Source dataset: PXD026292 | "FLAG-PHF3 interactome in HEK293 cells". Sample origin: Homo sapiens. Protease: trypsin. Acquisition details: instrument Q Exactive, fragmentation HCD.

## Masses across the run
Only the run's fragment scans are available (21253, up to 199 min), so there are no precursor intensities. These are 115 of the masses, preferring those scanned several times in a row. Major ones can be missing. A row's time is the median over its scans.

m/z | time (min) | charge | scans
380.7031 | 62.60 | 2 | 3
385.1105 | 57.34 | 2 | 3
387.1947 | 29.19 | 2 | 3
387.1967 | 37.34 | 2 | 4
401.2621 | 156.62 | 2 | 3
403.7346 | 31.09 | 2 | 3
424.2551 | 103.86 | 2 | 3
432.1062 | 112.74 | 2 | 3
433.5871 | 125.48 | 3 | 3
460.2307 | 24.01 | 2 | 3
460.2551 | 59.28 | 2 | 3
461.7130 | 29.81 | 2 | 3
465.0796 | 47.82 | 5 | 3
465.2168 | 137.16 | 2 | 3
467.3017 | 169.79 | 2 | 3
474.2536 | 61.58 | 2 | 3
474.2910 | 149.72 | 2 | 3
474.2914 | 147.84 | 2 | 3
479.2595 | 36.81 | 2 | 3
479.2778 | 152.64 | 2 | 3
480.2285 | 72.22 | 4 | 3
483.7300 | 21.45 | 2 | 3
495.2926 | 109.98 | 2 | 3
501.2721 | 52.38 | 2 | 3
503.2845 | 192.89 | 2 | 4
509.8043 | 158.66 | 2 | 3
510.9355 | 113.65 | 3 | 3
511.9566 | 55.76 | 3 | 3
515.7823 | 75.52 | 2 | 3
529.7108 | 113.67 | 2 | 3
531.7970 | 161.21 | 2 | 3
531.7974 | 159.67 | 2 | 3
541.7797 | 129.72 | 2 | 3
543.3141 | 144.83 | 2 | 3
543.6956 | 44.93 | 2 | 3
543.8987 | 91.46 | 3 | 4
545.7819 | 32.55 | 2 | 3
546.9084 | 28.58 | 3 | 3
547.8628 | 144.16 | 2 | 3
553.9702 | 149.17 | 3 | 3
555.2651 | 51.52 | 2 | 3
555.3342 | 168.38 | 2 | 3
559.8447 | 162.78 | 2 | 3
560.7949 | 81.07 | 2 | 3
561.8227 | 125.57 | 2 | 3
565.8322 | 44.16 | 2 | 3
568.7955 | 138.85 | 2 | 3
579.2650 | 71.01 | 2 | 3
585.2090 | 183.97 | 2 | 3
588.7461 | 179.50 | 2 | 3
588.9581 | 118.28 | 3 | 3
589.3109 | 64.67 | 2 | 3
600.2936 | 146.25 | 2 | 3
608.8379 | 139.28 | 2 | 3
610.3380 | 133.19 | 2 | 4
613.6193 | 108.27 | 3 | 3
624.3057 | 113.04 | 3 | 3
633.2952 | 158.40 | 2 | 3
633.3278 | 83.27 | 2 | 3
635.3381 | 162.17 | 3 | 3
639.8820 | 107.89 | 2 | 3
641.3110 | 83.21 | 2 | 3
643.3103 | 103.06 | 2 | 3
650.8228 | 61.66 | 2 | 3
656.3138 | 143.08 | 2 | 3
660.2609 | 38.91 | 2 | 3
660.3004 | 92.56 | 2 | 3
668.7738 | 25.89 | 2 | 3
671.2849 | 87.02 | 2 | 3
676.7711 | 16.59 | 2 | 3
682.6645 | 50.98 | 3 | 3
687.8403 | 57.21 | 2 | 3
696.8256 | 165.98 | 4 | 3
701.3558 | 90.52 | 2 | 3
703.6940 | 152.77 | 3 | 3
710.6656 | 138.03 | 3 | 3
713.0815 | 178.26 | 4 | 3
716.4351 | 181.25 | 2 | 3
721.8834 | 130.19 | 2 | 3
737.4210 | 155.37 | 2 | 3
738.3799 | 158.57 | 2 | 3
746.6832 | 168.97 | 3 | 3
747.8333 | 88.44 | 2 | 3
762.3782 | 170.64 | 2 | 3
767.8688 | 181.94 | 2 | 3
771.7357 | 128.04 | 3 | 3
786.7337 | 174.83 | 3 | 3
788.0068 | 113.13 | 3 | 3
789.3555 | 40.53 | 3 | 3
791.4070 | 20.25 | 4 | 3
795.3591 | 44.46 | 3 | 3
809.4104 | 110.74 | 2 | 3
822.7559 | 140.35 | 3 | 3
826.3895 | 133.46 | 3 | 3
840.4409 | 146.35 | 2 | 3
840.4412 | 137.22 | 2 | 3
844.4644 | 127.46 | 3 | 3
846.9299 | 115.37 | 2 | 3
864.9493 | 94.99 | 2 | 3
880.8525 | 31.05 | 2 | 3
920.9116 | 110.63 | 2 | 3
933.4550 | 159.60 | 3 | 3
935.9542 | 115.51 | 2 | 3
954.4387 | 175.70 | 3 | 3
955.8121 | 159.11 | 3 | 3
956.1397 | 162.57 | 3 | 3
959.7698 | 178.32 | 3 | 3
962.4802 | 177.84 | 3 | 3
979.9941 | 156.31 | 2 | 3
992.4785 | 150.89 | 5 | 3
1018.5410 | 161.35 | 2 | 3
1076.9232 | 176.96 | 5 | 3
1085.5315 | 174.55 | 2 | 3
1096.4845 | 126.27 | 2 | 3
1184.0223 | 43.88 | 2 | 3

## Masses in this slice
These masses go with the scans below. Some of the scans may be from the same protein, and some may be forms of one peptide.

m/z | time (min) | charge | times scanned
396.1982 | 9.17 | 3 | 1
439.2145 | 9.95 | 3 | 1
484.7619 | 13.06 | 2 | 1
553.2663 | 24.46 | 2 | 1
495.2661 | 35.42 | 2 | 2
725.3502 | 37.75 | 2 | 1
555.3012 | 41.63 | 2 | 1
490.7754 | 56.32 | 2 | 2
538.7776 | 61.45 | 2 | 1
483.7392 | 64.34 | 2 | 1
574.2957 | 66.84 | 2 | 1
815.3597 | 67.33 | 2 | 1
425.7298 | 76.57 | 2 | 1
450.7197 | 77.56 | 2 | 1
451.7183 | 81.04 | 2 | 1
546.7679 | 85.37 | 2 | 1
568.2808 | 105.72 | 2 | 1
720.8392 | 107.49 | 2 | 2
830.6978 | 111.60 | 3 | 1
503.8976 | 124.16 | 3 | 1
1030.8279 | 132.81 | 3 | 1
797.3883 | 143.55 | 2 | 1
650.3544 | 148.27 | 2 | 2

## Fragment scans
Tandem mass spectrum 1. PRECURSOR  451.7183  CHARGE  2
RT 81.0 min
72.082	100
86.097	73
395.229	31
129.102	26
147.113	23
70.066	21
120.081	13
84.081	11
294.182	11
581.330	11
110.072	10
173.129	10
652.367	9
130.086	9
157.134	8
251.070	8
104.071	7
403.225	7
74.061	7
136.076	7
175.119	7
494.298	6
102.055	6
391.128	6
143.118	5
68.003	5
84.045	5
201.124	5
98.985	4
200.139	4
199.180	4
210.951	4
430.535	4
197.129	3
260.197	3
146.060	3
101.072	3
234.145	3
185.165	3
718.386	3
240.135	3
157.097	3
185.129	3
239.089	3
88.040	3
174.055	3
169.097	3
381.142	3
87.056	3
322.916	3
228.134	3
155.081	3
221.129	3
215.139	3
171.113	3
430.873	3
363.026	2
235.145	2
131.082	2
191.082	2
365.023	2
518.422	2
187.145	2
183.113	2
Fragment matches: 147.113 y1, 294.182 y2, 395.229 y3, 494.298 y4, 581.330 y5, 652.367 y6, 251.070 b2, 129.102 y1-H2O, 130.086 y1-NH3, 391.128 b4-H2O, 173.129 int. VT-CO, 183.113 int. VT-H2O, 201.124 int. VT, 72.082 V immonium, 74.061 T immonium, 84.081 K-NH3 immonium, 120.081 F immonium
First choice: VC[Trioxidation]ASVTFK
Conf.: 90%
Alternatives: none

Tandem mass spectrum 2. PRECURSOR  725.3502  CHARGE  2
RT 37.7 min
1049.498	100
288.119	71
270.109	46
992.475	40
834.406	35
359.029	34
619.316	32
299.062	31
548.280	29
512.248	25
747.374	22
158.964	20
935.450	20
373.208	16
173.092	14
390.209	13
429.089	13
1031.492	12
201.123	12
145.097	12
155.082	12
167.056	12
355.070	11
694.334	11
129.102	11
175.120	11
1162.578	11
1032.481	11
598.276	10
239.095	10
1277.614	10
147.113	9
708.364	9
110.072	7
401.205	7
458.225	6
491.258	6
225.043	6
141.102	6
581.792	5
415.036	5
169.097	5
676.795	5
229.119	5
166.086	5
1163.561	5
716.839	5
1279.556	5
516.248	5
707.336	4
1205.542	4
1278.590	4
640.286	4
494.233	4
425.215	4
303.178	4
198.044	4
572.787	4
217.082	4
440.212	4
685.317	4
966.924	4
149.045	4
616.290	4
Fragment matches: 175.120 y1, 303.178 y2, 390.209 y3, 491.258 y4, 548.280 y5, 619.316 y6, 747.374 y7, 834.406 y8, 935.450 y9, 992.475 y10, 1049.498 y11, 1162.578 y12, 581.792 y12++, 1277.614 y13, 173.092 b2, 288.119 b3, 401.205 b4, 458.225 b5, 616.290 b7, 1031.492 y11-H2O, 1032.481 y11-NH3, 516.248 y11-H2O++, 572.787 y12-H2O++, 155.082 b2-H2O, 270.109 b3-H2O, 440.212 b5-H2O, 685.317 b8-H2O, 145.097 a2, 373.208 a4, 716.839 precursor-NH3++, 201.123 int. DL-CO, 217.082 int. TD, 229.119 int. DL
First choice: ATDLGGTSQAGTSQR
Conf.: 99%
Alternatives: none

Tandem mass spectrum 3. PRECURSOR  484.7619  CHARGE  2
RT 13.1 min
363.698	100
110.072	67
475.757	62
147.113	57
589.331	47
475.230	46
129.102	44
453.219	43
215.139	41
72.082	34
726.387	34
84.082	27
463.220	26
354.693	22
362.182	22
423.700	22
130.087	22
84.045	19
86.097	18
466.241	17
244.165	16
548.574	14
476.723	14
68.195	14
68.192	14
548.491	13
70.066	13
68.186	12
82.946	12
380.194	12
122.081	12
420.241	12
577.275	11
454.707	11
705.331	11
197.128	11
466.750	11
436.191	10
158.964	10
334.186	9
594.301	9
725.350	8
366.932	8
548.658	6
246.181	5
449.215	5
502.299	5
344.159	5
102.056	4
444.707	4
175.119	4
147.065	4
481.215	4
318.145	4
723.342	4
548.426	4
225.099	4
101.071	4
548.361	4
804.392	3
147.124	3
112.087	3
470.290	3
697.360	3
Fragment matches: 147.113 y1, 246.181 y2, 502.299 y4, 589.331 y5, 726.387 y6, 363.698 y6++, 420.241 y7++, 380.194 b3, 723.342 b6, 129.102 y1-H2O, 130.087 y1-NH3, 354.693 y6-H2O++, 362.182 b3-H2O, 449.215 b4-H2O, 577.275 b5-H2O, 705.331 b6-H2O, 102.056 a1, 215.139 a2, 475.757 precursor-H2O++, 225.099 int. HS, 344.159 int. SQQ, 466.241 int. IHSQ, 481.215 int. HSQQ, 72.082 V immonium, 84.045 E-H2O immonium, 84.082 K-NH3 immonium, 86.097 L/I immonium, 101.071 Q immonium, 110.072 H immonium
First choice: EIHSQQVK
Conf.: 99%
Alternatives: none

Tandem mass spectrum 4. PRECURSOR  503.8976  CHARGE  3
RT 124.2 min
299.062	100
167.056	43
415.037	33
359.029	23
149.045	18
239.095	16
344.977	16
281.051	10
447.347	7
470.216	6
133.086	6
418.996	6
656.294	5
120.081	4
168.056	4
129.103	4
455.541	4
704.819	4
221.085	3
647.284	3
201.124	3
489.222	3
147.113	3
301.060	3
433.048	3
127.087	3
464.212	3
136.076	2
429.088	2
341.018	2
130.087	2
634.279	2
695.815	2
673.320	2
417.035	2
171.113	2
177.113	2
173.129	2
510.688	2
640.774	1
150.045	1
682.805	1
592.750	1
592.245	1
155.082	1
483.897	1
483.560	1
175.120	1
Fragment matches: 147.113 y1, 673.320 y5, 656.294 y11++, 704.819 y12++, 470.216 y12+++, 129.103 y1-H2O, 130.087 y1-NH3, 647.284 y11-H2O++, 695.815 y12-H2O++, 171.113 a2, 120.081 F immonium, 136.076 Y immonium
First choice: TPSSDVLVFDYTK, carrying a calcium ion in place of two protons (+37.947 Da) at an undetermined site
Conf.: 40%
Alternatives: none

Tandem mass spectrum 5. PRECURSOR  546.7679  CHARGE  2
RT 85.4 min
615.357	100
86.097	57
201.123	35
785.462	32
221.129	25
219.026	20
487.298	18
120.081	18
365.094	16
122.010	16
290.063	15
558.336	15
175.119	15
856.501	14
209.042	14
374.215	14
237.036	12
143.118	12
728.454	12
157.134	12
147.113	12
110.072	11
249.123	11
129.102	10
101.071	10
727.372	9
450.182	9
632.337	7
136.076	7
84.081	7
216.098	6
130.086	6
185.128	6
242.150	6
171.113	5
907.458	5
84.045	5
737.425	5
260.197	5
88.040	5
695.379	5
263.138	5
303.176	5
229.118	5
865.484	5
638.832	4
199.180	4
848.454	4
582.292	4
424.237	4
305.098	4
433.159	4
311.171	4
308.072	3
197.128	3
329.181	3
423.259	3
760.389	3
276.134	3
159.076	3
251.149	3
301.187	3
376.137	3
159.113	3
Fragment matches: 175.119 y1, 303.176 y2, 374.215 y3, 487.298 y4, 558.336 y5, 615.357 y6, 785.462 y8, 856.501 y9, 237.036 b2, 308.072 b3, 365.094 b4, 219.026 b2-H2O, 290.063 b3-H2O, 122.010 a1, 209.042 a2, 143.118 int. GL-CO, 157.134 int. AL-CO, 159.076 int. SA, 171.113 int. GL, 185.128 int. AL, 216.098 int. SAG, 242.150 int. AGL, 329.181 int. SAGL, 84.045 Q-NH3 immonium, 86.097 L/I immonium, 101.071 Q immonium
First choice: C[Methylthio]SAGLGALAQR
Conf.: 99%
Alternatives: none

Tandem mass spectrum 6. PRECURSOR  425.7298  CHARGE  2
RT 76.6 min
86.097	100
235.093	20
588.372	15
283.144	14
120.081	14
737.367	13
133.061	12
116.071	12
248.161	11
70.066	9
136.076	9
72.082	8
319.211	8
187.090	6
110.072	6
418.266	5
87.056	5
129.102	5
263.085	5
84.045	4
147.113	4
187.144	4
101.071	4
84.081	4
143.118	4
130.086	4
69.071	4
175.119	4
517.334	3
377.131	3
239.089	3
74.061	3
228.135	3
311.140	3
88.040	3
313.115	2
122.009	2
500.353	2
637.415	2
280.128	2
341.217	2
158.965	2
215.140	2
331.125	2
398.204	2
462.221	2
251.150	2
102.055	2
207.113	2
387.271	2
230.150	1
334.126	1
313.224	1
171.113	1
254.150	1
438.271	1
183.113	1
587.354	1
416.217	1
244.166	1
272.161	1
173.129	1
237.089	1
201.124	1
Fragment matches: 147.113 y1, 248.161 y2, 418.266 y4, 517.334 y5, 588.372 y6, 737.367 y7, 263.085 b2, 334.126 b3, 129.102 y1-H2O, 130.086 y1-NH3, 230.150 y2-H2O, 201.124 y4-NH3++, 235.093 a2, 143.118 int. AV-CO, 171.113 int. AV, 187.144 int. IT-CO, 215.140 int. IT, 228.135 int. AVG, 254.150 int. GIT-H2O, 272.161 int. GIT, 341.217 int. AVGI, 377.131 int. C[Methylthio]AVG, 72.082 V immonium, 74.061 T immonium, 84.081 K-NH3 immonium, 86.097 L/I immonium
First choice: IC[Methylthio]AVGITK
Conf.: 99%
Alternatives: none

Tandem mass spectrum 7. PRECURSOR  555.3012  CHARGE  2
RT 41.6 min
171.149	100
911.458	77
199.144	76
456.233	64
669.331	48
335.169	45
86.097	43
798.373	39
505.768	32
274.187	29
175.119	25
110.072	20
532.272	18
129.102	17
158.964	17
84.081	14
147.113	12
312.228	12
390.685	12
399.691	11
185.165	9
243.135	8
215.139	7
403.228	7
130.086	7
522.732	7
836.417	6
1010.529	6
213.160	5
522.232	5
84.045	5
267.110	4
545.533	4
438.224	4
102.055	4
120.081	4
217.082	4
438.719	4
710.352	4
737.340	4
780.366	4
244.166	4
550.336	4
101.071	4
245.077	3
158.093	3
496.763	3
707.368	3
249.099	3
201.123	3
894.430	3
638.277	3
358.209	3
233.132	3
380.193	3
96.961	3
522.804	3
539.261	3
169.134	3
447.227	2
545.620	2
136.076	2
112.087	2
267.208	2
Fragment matches: 175.119 y1, 274.187 y2, 403.228 y3, 532.272 y4, 669.331 y5, 335.169 y5++, 798.373 y6, 399.691 y6++, 911.458 y7, 456.233 y7++, 1010.529 y8, 505.768 y8++, 199.144 b2, 312.228 b3, 707.368 b6, 836.417 b7, 158.093 y1-NH3, 780.366 y6-H2O, 390.685 y6-H2O++, 894.430 y7-NH3, 447.227 y7-H2O++, 496.763 y8-H2O++, 171.149 a2, 185.165 int. VL-CO, 213.160 int. VL, 215.139 int. LE-CO, 243.135 int. LE, 249.099 int. EH-H2O, 267.110 int. EH, 380.193 int. LEH, 84.045 E-H2O immonium, 86.097 L/I immonium, 102.055 E immonium, 110.072 H immonium, 112.087 R-NH3 immonium
First choice: VVLEHEEVR
Conf.: 99%
Alternatives: none

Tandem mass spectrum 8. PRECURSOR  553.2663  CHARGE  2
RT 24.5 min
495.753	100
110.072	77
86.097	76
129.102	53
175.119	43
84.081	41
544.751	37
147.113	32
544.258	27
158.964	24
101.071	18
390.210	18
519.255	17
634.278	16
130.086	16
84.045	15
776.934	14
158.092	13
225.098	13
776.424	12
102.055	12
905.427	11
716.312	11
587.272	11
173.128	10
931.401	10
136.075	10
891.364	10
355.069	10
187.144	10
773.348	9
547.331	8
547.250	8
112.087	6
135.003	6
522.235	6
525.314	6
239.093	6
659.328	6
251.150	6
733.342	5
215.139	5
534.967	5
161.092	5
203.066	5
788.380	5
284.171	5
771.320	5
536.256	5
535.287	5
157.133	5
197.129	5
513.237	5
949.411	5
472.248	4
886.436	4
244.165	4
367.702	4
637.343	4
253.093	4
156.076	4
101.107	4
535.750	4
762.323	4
Fragment matches: 175.119 y1, 390.210 y3, 519.255 y4, 634.278 y5, 495.753 y8++, 203.066 b2, 472.248 b4, 587.272 b5, 716.312 b6, 931.401 b8, 158.092 y1-NH3, 773.348 y6-NH3, 886.436 y7-NH3, 544.258 precursor-H2O++, 544.751 precursor-NH3++, 84.045 E-H2O immonium, 86.097 L/I immonium, 101.071 Q immonium, 102.055 E immonium, 112.087 R-NH3 immonium
First choice: DSLRDESQR
Conf.: 99%
Alternatives: none

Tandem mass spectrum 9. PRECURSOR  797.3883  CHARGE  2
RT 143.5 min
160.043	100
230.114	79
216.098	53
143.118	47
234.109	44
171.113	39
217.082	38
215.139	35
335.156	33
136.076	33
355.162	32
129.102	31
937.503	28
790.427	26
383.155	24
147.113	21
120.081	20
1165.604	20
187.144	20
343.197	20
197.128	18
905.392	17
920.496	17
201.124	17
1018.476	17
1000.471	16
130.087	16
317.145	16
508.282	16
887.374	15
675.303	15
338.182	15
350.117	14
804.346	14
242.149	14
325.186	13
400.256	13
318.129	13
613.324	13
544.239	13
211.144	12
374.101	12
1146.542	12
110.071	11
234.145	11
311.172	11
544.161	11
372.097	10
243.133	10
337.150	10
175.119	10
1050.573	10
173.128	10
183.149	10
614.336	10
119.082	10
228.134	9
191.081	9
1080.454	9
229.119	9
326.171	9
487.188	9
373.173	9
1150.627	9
Fragment matches: 234.109 y2, 335.156 y3, 790.427 y7, 171.113 b2, 675.303 b6, 804.346 b7, 905.392 b8, 1018.476 b9, 1146.542 b10, 216.098 y2-H2O, 217.082 y2-NH3, 317.145 y3-H2O, 318.129 y3-NH3, 887.374 b8-H2O, 1000.471 b9-H2O, 143.118 a2, 325.186 int. TLQ-H2O, 343.197 int. TLQ
First choice: AVEDM[Oxidation]LETLQITQS
Conf.: 99%
Alternatives: none

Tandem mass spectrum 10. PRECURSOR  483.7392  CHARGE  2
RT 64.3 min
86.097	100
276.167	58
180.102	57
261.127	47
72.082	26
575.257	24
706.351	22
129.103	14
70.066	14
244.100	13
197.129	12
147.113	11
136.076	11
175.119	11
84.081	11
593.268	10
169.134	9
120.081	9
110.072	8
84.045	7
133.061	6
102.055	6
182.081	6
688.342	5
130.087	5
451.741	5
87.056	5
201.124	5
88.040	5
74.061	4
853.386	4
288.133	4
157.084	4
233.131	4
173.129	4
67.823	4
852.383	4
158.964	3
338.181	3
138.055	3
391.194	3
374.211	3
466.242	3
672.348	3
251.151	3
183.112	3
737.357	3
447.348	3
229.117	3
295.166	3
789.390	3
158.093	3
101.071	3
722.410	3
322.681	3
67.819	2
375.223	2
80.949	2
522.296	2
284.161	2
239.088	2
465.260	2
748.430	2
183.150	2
Fragment matches: 175.119 y1, 276.167 y2, 391.194 y3, 593.268 y4, 706.351 y5, 853.386 y6, 261.127 b2, 374.211 b3, 158.093 y1-NH3, 575.257 y4-H2O, 288.133 y4-H2O++, 688.342 y5-H2O, 789.390 y6-CH4SO, 197.129 b2-CH4SO, 233.131 a2, 451.741 precursor-CH4SO++, 74.061 T immonium, 86.097 L/I immonium, 88.040 D immonium
First choice: LM[Oxidation]IW[Oxidation]DTR
Conf.: 90%
Alternatives: none

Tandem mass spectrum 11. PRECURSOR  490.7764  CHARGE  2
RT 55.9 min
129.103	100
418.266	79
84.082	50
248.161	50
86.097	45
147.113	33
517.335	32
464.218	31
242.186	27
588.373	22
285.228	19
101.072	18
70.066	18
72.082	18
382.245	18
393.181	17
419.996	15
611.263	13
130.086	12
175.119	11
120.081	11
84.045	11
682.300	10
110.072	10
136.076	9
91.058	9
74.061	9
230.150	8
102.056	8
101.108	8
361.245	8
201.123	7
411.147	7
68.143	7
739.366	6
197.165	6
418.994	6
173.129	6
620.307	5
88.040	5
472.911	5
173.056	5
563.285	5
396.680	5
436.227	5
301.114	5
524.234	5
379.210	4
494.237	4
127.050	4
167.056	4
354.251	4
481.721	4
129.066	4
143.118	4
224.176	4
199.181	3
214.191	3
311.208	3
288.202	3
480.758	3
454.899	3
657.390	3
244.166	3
Compared with scan 6, this peptide measures about 130.09 Da heavier. Shared peaks include that scan's y1, y2, y4, y5 and y6. Moved by the same mass: scan 6's b2 to 393.181 (b3 here), b3 to 464.218 (b4 here).
Fragment matches: 147.113 y1, 248.161 y2, 361.245 y3, 418.266 y4, 517.335 y5, 588.373 y6, 739.366 y7, 242.186 b2, 393.181 b3, 464.218 b4, 563.285 b5, 620.307 b6, 129.103 y1-H2O, 130.086 y1-NH3, 230.150 y2-H2O, 201.123 y4-NH3++, 224.176 b2-H2O, 101.108 a1, 214.191 a2, 72.082 V immonium, 74.061 T immonium, 84.082 K-NH3 immonium, 86.097 L/I immonium
First choice: KIC[Trioxidation]AVGITK
Conf.: 90%
Alternatives: none

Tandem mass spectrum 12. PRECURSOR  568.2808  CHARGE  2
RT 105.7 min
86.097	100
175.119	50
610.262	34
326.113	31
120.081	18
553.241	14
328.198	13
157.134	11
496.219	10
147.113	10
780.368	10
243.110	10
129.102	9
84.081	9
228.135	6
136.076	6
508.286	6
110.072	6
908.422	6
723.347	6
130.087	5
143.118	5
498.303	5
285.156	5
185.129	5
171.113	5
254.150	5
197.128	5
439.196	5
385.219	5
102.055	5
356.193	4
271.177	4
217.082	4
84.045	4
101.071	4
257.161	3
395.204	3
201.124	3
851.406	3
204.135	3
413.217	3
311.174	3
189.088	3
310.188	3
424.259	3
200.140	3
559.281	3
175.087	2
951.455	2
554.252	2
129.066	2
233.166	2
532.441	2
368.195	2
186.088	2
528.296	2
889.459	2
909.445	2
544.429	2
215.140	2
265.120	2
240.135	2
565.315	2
Fragment matches: 175.119 y1, 326.113 y2, 439.196 y3, 496.219 y4, 553.241 y5, 610.262 y6, 723.347 y7, 780.368 y8, 851.406 y9, 908.422 y10, 228.135 b3, 285.156 b4, 356.193 b5, 413.217 b6, 395.204 b6-H2O, 508.286 b7-H2O, 565.315 b8-H2O, 200.140 a3, 257.161 a4, 328.198 a5, 385.219 a6, 559.281 precursor-H2O++, 101.071 int. GA-CO, 129.066 int. GA, 143.118 int. GI-CO, 171.113 int. GI, 186.088 int. GAG, 86.097 L/I immonium
First choice: GGIGAGLGGGLC[Trioxidation]R
Conf.: 90%
Alternatives: none

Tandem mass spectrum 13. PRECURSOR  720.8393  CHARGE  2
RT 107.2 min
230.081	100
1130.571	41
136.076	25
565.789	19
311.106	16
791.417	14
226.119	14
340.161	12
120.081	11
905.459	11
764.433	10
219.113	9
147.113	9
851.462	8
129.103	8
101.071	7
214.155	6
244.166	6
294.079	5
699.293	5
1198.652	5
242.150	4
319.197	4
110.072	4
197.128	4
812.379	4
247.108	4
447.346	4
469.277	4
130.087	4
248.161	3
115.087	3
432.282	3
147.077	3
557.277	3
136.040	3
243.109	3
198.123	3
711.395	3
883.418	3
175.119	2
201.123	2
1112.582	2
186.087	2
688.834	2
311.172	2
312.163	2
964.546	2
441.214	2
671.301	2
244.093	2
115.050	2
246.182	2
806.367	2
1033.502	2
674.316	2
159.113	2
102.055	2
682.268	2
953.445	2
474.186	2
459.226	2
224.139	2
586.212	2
Fragment matches: 147.113 y1, 248.161 y2, 319.197 y3, 432.282 y4, 791.417 y7, 905.459 y8, 1130.571 y10, 565.789 y10++, 311.106 b2, 129.103 y1-H2O, 130.087 y1-NH3, 557.277 y10-NH3++, 247.108 b2-CH4SO, 340.161 int. PQN, 474.186 int. NPC[Methylthio]I, 586.212 int. PQNPC[Methylthio], 699.293 int. PQNPC[Methylthio]I, 101.071 Q immonium, 136.076 Y immonium
First choice: YM[Oxidation]PQNPC[Methylthio]IIATK
Conf.: 99%
Alternatives: none

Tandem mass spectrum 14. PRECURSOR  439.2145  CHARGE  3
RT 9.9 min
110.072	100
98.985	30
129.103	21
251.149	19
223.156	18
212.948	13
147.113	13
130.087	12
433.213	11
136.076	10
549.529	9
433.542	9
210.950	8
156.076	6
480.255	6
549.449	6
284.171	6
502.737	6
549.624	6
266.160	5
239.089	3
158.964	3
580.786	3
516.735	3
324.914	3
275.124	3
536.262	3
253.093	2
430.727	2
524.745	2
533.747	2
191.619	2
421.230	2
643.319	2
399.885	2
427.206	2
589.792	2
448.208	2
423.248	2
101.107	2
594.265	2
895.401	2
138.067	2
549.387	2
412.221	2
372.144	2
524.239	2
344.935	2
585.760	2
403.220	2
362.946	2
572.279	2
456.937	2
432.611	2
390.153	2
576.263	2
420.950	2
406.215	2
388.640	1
Fragment matches: 147.113 y1, 284.171 y2, 421.230 y3, 536.262 y4, 589.792 y9++, 251.149 b2, 480.255 b4, 643.319 b5, 895.401 b7, 448.208 b7++, 516.735 b8++, 129.103 y1-H2O, 130.087 y1-NH3, 266.160 y2-H2O, 403.220 y3-H2O, 524.239 y8-H2O++, 580.786 y9-H2O++, 576.263 b9-H2O++, 223.156 a2, 433.213 precursor-H2O+++, 433.542 precursor-NH3+++, 253.093 int. HD, 275.124 int. HH, 390.153 int. HDH, 101.107 K immonium, 110.072 H immonium, 136.076 Y immonium, 524.745 y8-H2O++ 13C
First choice: HLTQYHDHHK
Conf.: 99%
Alternatives: none

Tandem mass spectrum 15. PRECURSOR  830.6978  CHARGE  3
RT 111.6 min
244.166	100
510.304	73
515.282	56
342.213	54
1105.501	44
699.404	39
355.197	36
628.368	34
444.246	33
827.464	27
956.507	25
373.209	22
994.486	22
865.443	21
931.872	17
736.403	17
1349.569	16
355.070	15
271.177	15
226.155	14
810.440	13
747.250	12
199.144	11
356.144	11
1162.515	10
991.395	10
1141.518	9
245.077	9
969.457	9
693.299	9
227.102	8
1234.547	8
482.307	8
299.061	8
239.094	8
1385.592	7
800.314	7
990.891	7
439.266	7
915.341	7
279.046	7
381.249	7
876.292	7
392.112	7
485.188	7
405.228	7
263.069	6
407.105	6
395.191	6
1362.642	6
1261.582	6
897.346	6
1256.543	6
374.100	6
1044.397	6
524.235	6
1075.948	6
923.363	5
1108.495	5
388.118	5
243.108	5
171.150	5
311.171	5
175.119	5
Fragment matches: 244.166 y2, 373.209 y3, 444.246 y4, 515.282 y5, 628.368 y6, 699.404 y7, 827.464 y8, 956.507 y9, 1105.501 y10, 1234.547 y11, 1349.569 y12, 990.891 y17++, 271.177 b3, 342.213 b4, 439.266 b5, 510.304 b6, 736.403 b8, 865.443 b9, 994.486 b10, 1141.518 b11, 1256.543 b12, 1385.592 b13, 693.299 b13++, 931.872 b17++, 226.155 y2-H2O, 355.197 y3-H2O, 810.440 y8-NH3, 405.228 y8-H2O++, 482.307 a6, 227.102 int. PE, 245.077 int. DE, 263.069 int. M[Oxidation]D, 279.046 int. EC[Methylthio], 311.171 int. AAAP, 356.144 int. PEE, 374.100 int. EM[Oxidation]D-H2O, 392.112 int. EM[Oxidation]D, 395.191 int. PAPE, 407.105 int. C[Methylthio]EQ, 485.188 int. PEEE, 524.235 int. PAPEE, 747.250 int. PEEEM[Oxidation]D, 991.395 y17++ 13C
First choice: KAAAPAPEEEM[Oxidation]DEC[Methylthio]EQALAAEPK
Conf.: 99%
Alternatives: none

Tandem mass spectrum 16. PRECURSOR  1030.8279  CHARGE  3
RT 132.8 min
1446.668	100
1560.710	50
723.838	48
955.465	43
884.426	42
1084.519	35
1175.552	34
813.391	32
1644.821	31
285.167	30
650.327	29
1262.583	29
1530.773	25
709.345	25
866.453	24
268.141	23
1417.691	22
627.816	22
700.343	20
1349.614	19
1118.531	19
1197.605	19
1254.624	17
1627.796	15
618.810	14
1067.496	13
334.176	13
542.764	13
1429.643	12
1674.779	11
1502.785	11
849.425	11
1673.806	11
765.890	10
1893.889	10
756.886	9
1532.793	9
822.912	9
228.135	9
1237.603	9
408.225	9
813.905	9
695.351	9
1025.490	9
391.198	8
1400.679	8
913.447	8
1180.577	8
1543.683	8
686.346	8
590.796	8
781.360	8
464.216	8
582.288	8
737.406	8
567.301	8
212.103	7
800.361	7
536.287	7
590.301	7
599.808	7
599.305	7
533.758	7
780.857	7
Fragment matches: none
First choice: not identified

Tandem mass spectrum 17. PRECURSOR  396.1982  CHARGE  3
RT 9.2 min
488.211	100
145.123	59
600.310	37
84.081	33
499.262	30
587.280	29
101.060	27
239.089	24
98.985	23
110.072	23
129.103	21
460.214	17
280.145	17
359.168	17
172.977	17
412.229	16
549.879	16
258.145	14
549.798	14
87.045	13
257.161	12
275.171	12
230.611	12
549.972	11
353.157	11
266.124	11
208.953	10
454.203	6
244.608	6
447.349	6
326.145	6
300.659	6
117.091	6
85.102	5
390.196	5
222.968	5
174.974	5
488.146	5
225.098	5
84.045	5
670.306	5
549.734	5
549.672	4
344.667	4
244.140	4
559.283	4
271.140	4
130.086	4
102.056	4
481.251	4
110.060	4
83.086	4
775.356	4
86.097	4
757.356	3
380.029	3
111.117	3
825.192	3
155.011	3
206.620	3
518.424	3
Fragment matches: 275.171 y2, 412.229 y3, 206.620 y3++, 499.262 y4, 600.310 y5, 300.659 y5++, 244.140 b2, 359.168 b3, 488.211 b4, 244.608 b4++, 587.280 b5, 344.667 b6++, 775.356 b7, 129.103 y1-H2O, 130.086 y1-NH3, 257.161 y2-H2O, 258.145 y2-NH3, 481.251 y4-H2O, 757.356 b7-H2O, 460.214 a4, 559.283 a5, 390.196 precursor-H2O+++, 225.098 int. SH, 266.124 int. HQ, 326.145 int. TSH, 353.157 int. SHQ, 454.203 int. TSHQ, 84.045 E-H2O immonium, 84.081 K-NH3 immonium, 102.056 E immonium, 110.072 H immonium
First choice: SRDEVTSHQK
Conf.: 99%
Alternatives: none

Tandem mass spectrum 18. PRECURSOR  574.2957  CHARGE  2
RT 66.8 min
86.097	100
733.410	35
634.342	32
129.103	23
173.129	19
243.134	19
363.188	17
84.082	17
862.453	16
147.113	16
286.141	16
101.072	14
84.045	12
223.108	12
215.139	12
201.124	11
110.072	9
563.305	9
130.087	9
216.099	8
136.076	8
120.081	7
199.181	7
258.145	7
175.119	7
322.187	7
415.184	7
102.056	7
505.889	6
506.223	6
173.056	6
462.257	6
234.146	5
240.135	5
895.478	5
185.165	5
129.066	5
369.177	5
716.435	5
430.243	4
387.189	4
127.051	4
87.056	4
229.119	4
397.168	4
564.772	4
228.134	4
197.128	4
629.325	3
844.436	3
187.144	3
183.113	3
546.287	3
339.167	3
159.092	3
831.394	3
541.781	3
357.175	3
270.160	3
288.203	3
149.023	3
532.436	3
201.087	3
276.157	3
Fragment matches: 147.113 y1, 276.157 y2, 363.188 y3, 462.257 y4, 563.305 y5, 634.342 y6, 733.410 y7, 862.453 y8, 173.056 b2, 286.141 b3, 415.184 b4, 129.103 y1-H2O, 130.087 y1-NH3, 844.436 y8-H2O, 258.145 a3, 387.189 a4, 173.129 int. TV-CO, 183.113 int. TV-H2O, 201.124 int. TV, 215.139 int. LE-CO, 229.119 int. DL, 243.134 int. LE, 84.045 E-H2O immonium, 84.082 K-NH3 immonium, 86.097 L/I immonium, 102.056 E immonium
First choice: GDLEVATVSEK
Conf.: 99%
Alternatives: none

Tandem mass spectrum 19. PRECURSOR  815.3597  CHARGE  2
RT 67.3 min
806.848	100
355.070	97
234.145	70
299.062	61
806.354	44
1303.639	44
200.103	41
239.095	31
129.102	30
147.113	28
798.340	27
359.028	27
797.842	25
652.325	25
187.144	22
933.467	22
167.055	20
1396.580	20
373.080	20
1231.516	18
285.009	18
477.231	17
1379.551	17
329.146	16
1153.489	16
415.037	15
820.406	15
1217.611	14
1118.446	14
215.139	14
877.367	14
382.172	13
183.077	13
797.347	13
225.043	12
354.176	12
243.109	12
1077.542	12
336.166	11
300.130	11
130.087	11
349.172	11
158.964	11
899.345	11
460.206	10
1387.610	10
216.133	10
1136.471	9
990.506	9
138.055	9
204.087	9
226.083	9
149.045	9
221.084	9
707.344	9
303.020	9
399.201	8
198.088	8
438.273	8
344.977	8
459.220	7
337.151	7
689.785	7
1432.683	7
Fragment matches: none
First choice: unidentified

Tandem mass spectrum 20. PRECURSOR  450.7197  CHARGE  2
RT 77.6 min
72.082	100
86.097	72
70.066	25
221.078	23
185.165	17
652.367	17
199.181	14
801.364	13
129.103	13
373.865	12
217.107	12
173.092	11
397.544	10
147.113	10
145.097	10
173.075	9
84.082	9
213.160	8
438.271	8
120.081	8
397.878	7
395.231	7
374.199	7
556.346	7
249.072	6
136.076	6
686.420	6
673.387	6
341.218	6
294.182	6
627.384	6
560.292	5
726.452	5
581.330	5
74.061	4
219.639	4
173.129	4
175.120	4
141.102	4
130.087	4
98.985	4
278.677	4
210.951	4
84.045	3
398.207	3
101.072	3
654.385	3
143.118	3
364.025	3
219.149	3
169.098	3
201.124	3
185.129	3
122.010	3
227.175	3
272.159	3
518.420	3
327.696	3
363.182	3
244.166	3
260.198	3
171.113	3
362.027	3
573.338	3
Relative to scan 1, the neutral mass is about 2.00 Da lighter. The peaks in common include that scan's y1, y2, y3, y5 and y6. Moved by the same mass: scan 1's b2 to 249.072.
Fragment matches: 147.113 y1, 294.182 y2, 395.231 y3, 581.330 y5, 652.367 y6, 801.364 y7, 249.072 b2, 129.103 y1-H2O, 130.087 y1-NH3, 221.078 a2, 72.082 V immonium, 74.061 T immonium, 84.082 K-NH3 immonium, 120.081 F immonium
First choice: VC[Methylthio]ASVTFK
Conf.: 99%
Alternatives: none

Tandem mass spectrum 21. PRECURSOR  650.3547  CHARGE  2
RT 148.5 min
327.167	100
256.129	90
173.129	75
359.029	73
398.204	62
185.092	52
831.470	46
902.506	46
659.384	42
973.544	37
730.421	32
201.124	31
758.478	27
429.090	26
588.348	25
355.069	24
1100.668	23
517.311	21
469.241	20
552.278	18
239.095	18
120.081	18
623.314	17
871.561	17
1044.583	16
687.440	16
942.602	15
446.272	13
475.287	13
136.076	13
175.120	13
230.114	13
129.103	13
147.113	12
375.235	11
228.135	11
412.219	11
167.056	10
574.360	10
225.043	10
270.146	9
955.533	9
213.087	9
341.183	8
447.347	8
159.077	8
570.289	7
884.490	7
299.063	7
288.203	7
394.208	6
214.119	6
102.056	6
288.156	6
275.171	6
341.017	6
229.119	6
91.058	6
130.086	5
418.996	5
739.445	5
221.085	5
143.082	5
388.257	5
Fragment matches: 175.120 y1, 288.203 y2, 375.235 y3, 446.272 y4, 517.311 y5, 588.348 y6, 659.384 y7, 730.421 y8, 831.470 y9, 902.506 y10, 973.544 y11, 1044.583 y12, 185.092 b2, 256.129 b3, 327.167 b4, 398.204 b5, 469.241 b6, 570.289 b7, 884.490 y10-H2O, 955.533 y11-H2O, 552.278 b7-H2O, 623.314 b8-H2O, 228.135 a3, 143.082 int. AA, 159.077 int. AS, 173.129 int. SI-CO, 201.124 int. SI, 214.119 int. AAA, 230.114 int. AAS
First choice: [Acetyl]-AAAAAATAAAAASIR
Conf.: 99%
Alternatives: none

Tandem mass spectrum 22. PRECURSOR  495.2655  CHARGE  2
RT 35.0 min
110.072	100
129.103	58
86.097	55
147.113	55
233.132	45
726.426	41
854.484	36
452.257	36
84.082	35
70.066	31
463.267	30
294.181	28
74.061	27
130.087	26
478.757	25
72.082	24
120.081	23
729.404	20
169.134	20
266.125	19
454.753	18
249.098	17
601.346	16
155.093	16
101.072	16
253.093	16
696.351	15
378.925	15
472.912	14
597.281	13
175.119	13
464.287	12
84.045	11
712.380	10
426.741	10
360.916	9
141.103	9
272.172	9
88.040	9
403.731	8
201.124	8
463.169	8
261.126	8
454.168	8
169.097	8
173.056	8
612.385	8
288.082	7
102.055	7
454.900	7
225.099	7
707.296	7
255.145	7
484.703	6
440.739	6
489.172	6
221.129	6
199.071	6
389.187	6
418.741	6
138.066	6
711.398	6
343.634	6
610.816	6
Fragment matches: 147.113 y1, 294.181 y2, 464.287 y4, 601.346 y5, 729.404 y6, 261.126 b2, 389.187 b3, 597.281 b5, 696.351 b6, 129.103 y1-H2O, 130.087 y1-NH3, 712.380 y6-NH3, 233.132 a2, 463.267 precursor-CH4SO++, 72.082 V immonium, 84.045 Q-NH3 immonium, 84.082 K-NH3 immonium, 86.097 L/I immonium, 101.072 Q immonium, 110.072 H immonium, 120.081 F immonium
First choice: M[Oxidation]IQHAVFK
Conf.: 99%
Alternatives: none

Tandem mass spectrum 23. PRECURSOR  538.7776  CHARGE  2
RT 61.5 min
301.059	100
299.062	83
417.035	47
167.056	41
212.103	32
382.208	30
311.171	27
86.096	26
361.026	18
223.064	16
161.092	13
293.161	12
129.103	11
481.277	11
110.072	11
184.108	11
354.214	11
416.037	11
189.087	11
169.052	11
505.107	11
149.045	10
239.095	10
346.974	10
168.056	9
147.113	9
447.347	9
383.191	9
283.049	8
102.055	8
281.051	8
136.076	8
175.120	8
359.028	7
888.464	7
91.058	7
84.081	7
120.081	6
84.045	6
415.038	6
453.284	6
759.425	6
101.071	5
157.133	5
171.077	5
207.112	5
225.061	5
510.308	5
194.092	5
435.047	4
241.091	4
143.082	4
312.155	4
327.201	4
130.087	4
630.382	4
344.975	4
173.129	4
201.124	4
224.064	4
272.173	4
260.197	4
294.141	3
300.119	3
Fragment matches: 147.113 y1, 260.197 y2, 630.382 y5, 759.425 y6, 888.464 y7, 189.087 b2, 129.103 y1-H2O, 130.087 y1-NH3, 171.077 b2-H2O, 300.119 b3-H2O, 161.092 a2, 84.045 E-H2O immonium, 84.081 K-NH3 immonium, 86.096 L/I immonium, 101.071 Q immonium, 102.055 E immonium
First choice: TSEEELQLK
Conf.: 90%
Alternatives: none

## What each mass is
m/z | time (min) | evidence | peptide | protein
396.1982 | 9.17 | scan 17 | SRDEVTSHQK | CLIP1
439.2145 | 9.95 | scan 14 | HLTQYHDHHK | CHD1
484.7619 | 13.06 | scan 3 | EIHSQQVK | STX18
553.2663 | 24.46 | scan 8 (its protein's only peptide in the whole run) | DSLRDESQR | CCDC43 (rests on one peptide)
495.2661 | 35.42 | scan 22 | M[Oxidation]IQHAVFK | SRP54
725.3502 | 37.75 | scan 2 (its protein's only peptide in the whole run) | ATDLGGTSQAGTSQR | ZC3HAV1 (rests on one peptide)
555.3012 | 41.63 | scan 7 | VVLEHEEVR | COPG1
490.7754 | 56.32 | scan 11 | KIC[Trioxidation]AVGITK | CSE1L
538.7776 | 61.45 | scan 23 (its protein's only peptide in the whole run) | TSEEELQLK | ALG6 (rests on one peptide)
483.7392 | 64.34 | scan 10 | LM[Oxidation]IW[Oxidation]DTR | RBBP4 (or a close relative)
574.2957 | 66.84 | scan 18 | GDLEVATVSEK | a variant or close relative of CLIP1
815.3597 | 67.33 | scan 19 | unknown | -
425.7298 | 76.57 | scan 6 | IC[Methylthio]AVGITK | CSE1L
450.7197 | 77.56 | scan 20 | VC[Methylthio]ASVTFK | CSE1L
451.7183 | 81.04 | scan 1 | VC[Trioxidation]ASVTFK | CSE1L
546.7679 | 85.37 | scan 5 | C[Methylthio]SAGLGALAQR | KCTD5
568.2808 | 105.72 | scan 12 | GGIGAGLGGGLC[Trioxidation]R | KCTD5
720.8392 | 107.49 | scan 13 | YM[Oxidation]PQNPC[Methylthio]IIATK | RBBP4
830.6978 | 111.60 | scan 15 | KAAAPAPEEEM[Oxidation]DEC[Methylthio]EQALAAEPK | EEF1G
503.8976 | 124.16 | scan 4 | TPSSDVLVFDYTK, carrying a calcium ion in place of two protons (+37.947 Da) at an undetermined site (only a guess) | RBBP4 (or a close relative), if the peptide is right
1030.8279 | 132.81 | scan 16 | unknown | -
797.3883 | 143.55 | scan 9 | AVEDM[Oxidation]LETLQITQS | EMC2
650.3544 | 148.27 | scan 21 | [Acetyl]-AAAAAATAAAAASIR | SCFD1

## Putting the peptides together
- Scans 1, 6, 11 and 20: 3 peptides of Exportin-2 (CSE1L, P55060). These scans cover residues 60-67 and 840-848 of its 971 residues.
- Scans 5 and 12: 2 peptides of BTB/POZ domain-containing protein KCTD5 (KCTD5, Q9NXV2). These scans cover residues 14-26 and 28-38 of its 234 residues.
- Scans 10 and 13: 2 peptides of Histone-binding protein RBBP4 (RBBP4, Q09028). These scans cover residues 132-143 and 252-258 of its 425 residues. 1 of the peptides could also come from a close relative. Scan 4 may belong here too.
- Scans 17 and 18: 2 peptides of CAP-Gly domain-containing linker protein 1 (CLIP1, P30622) or of its close relatives.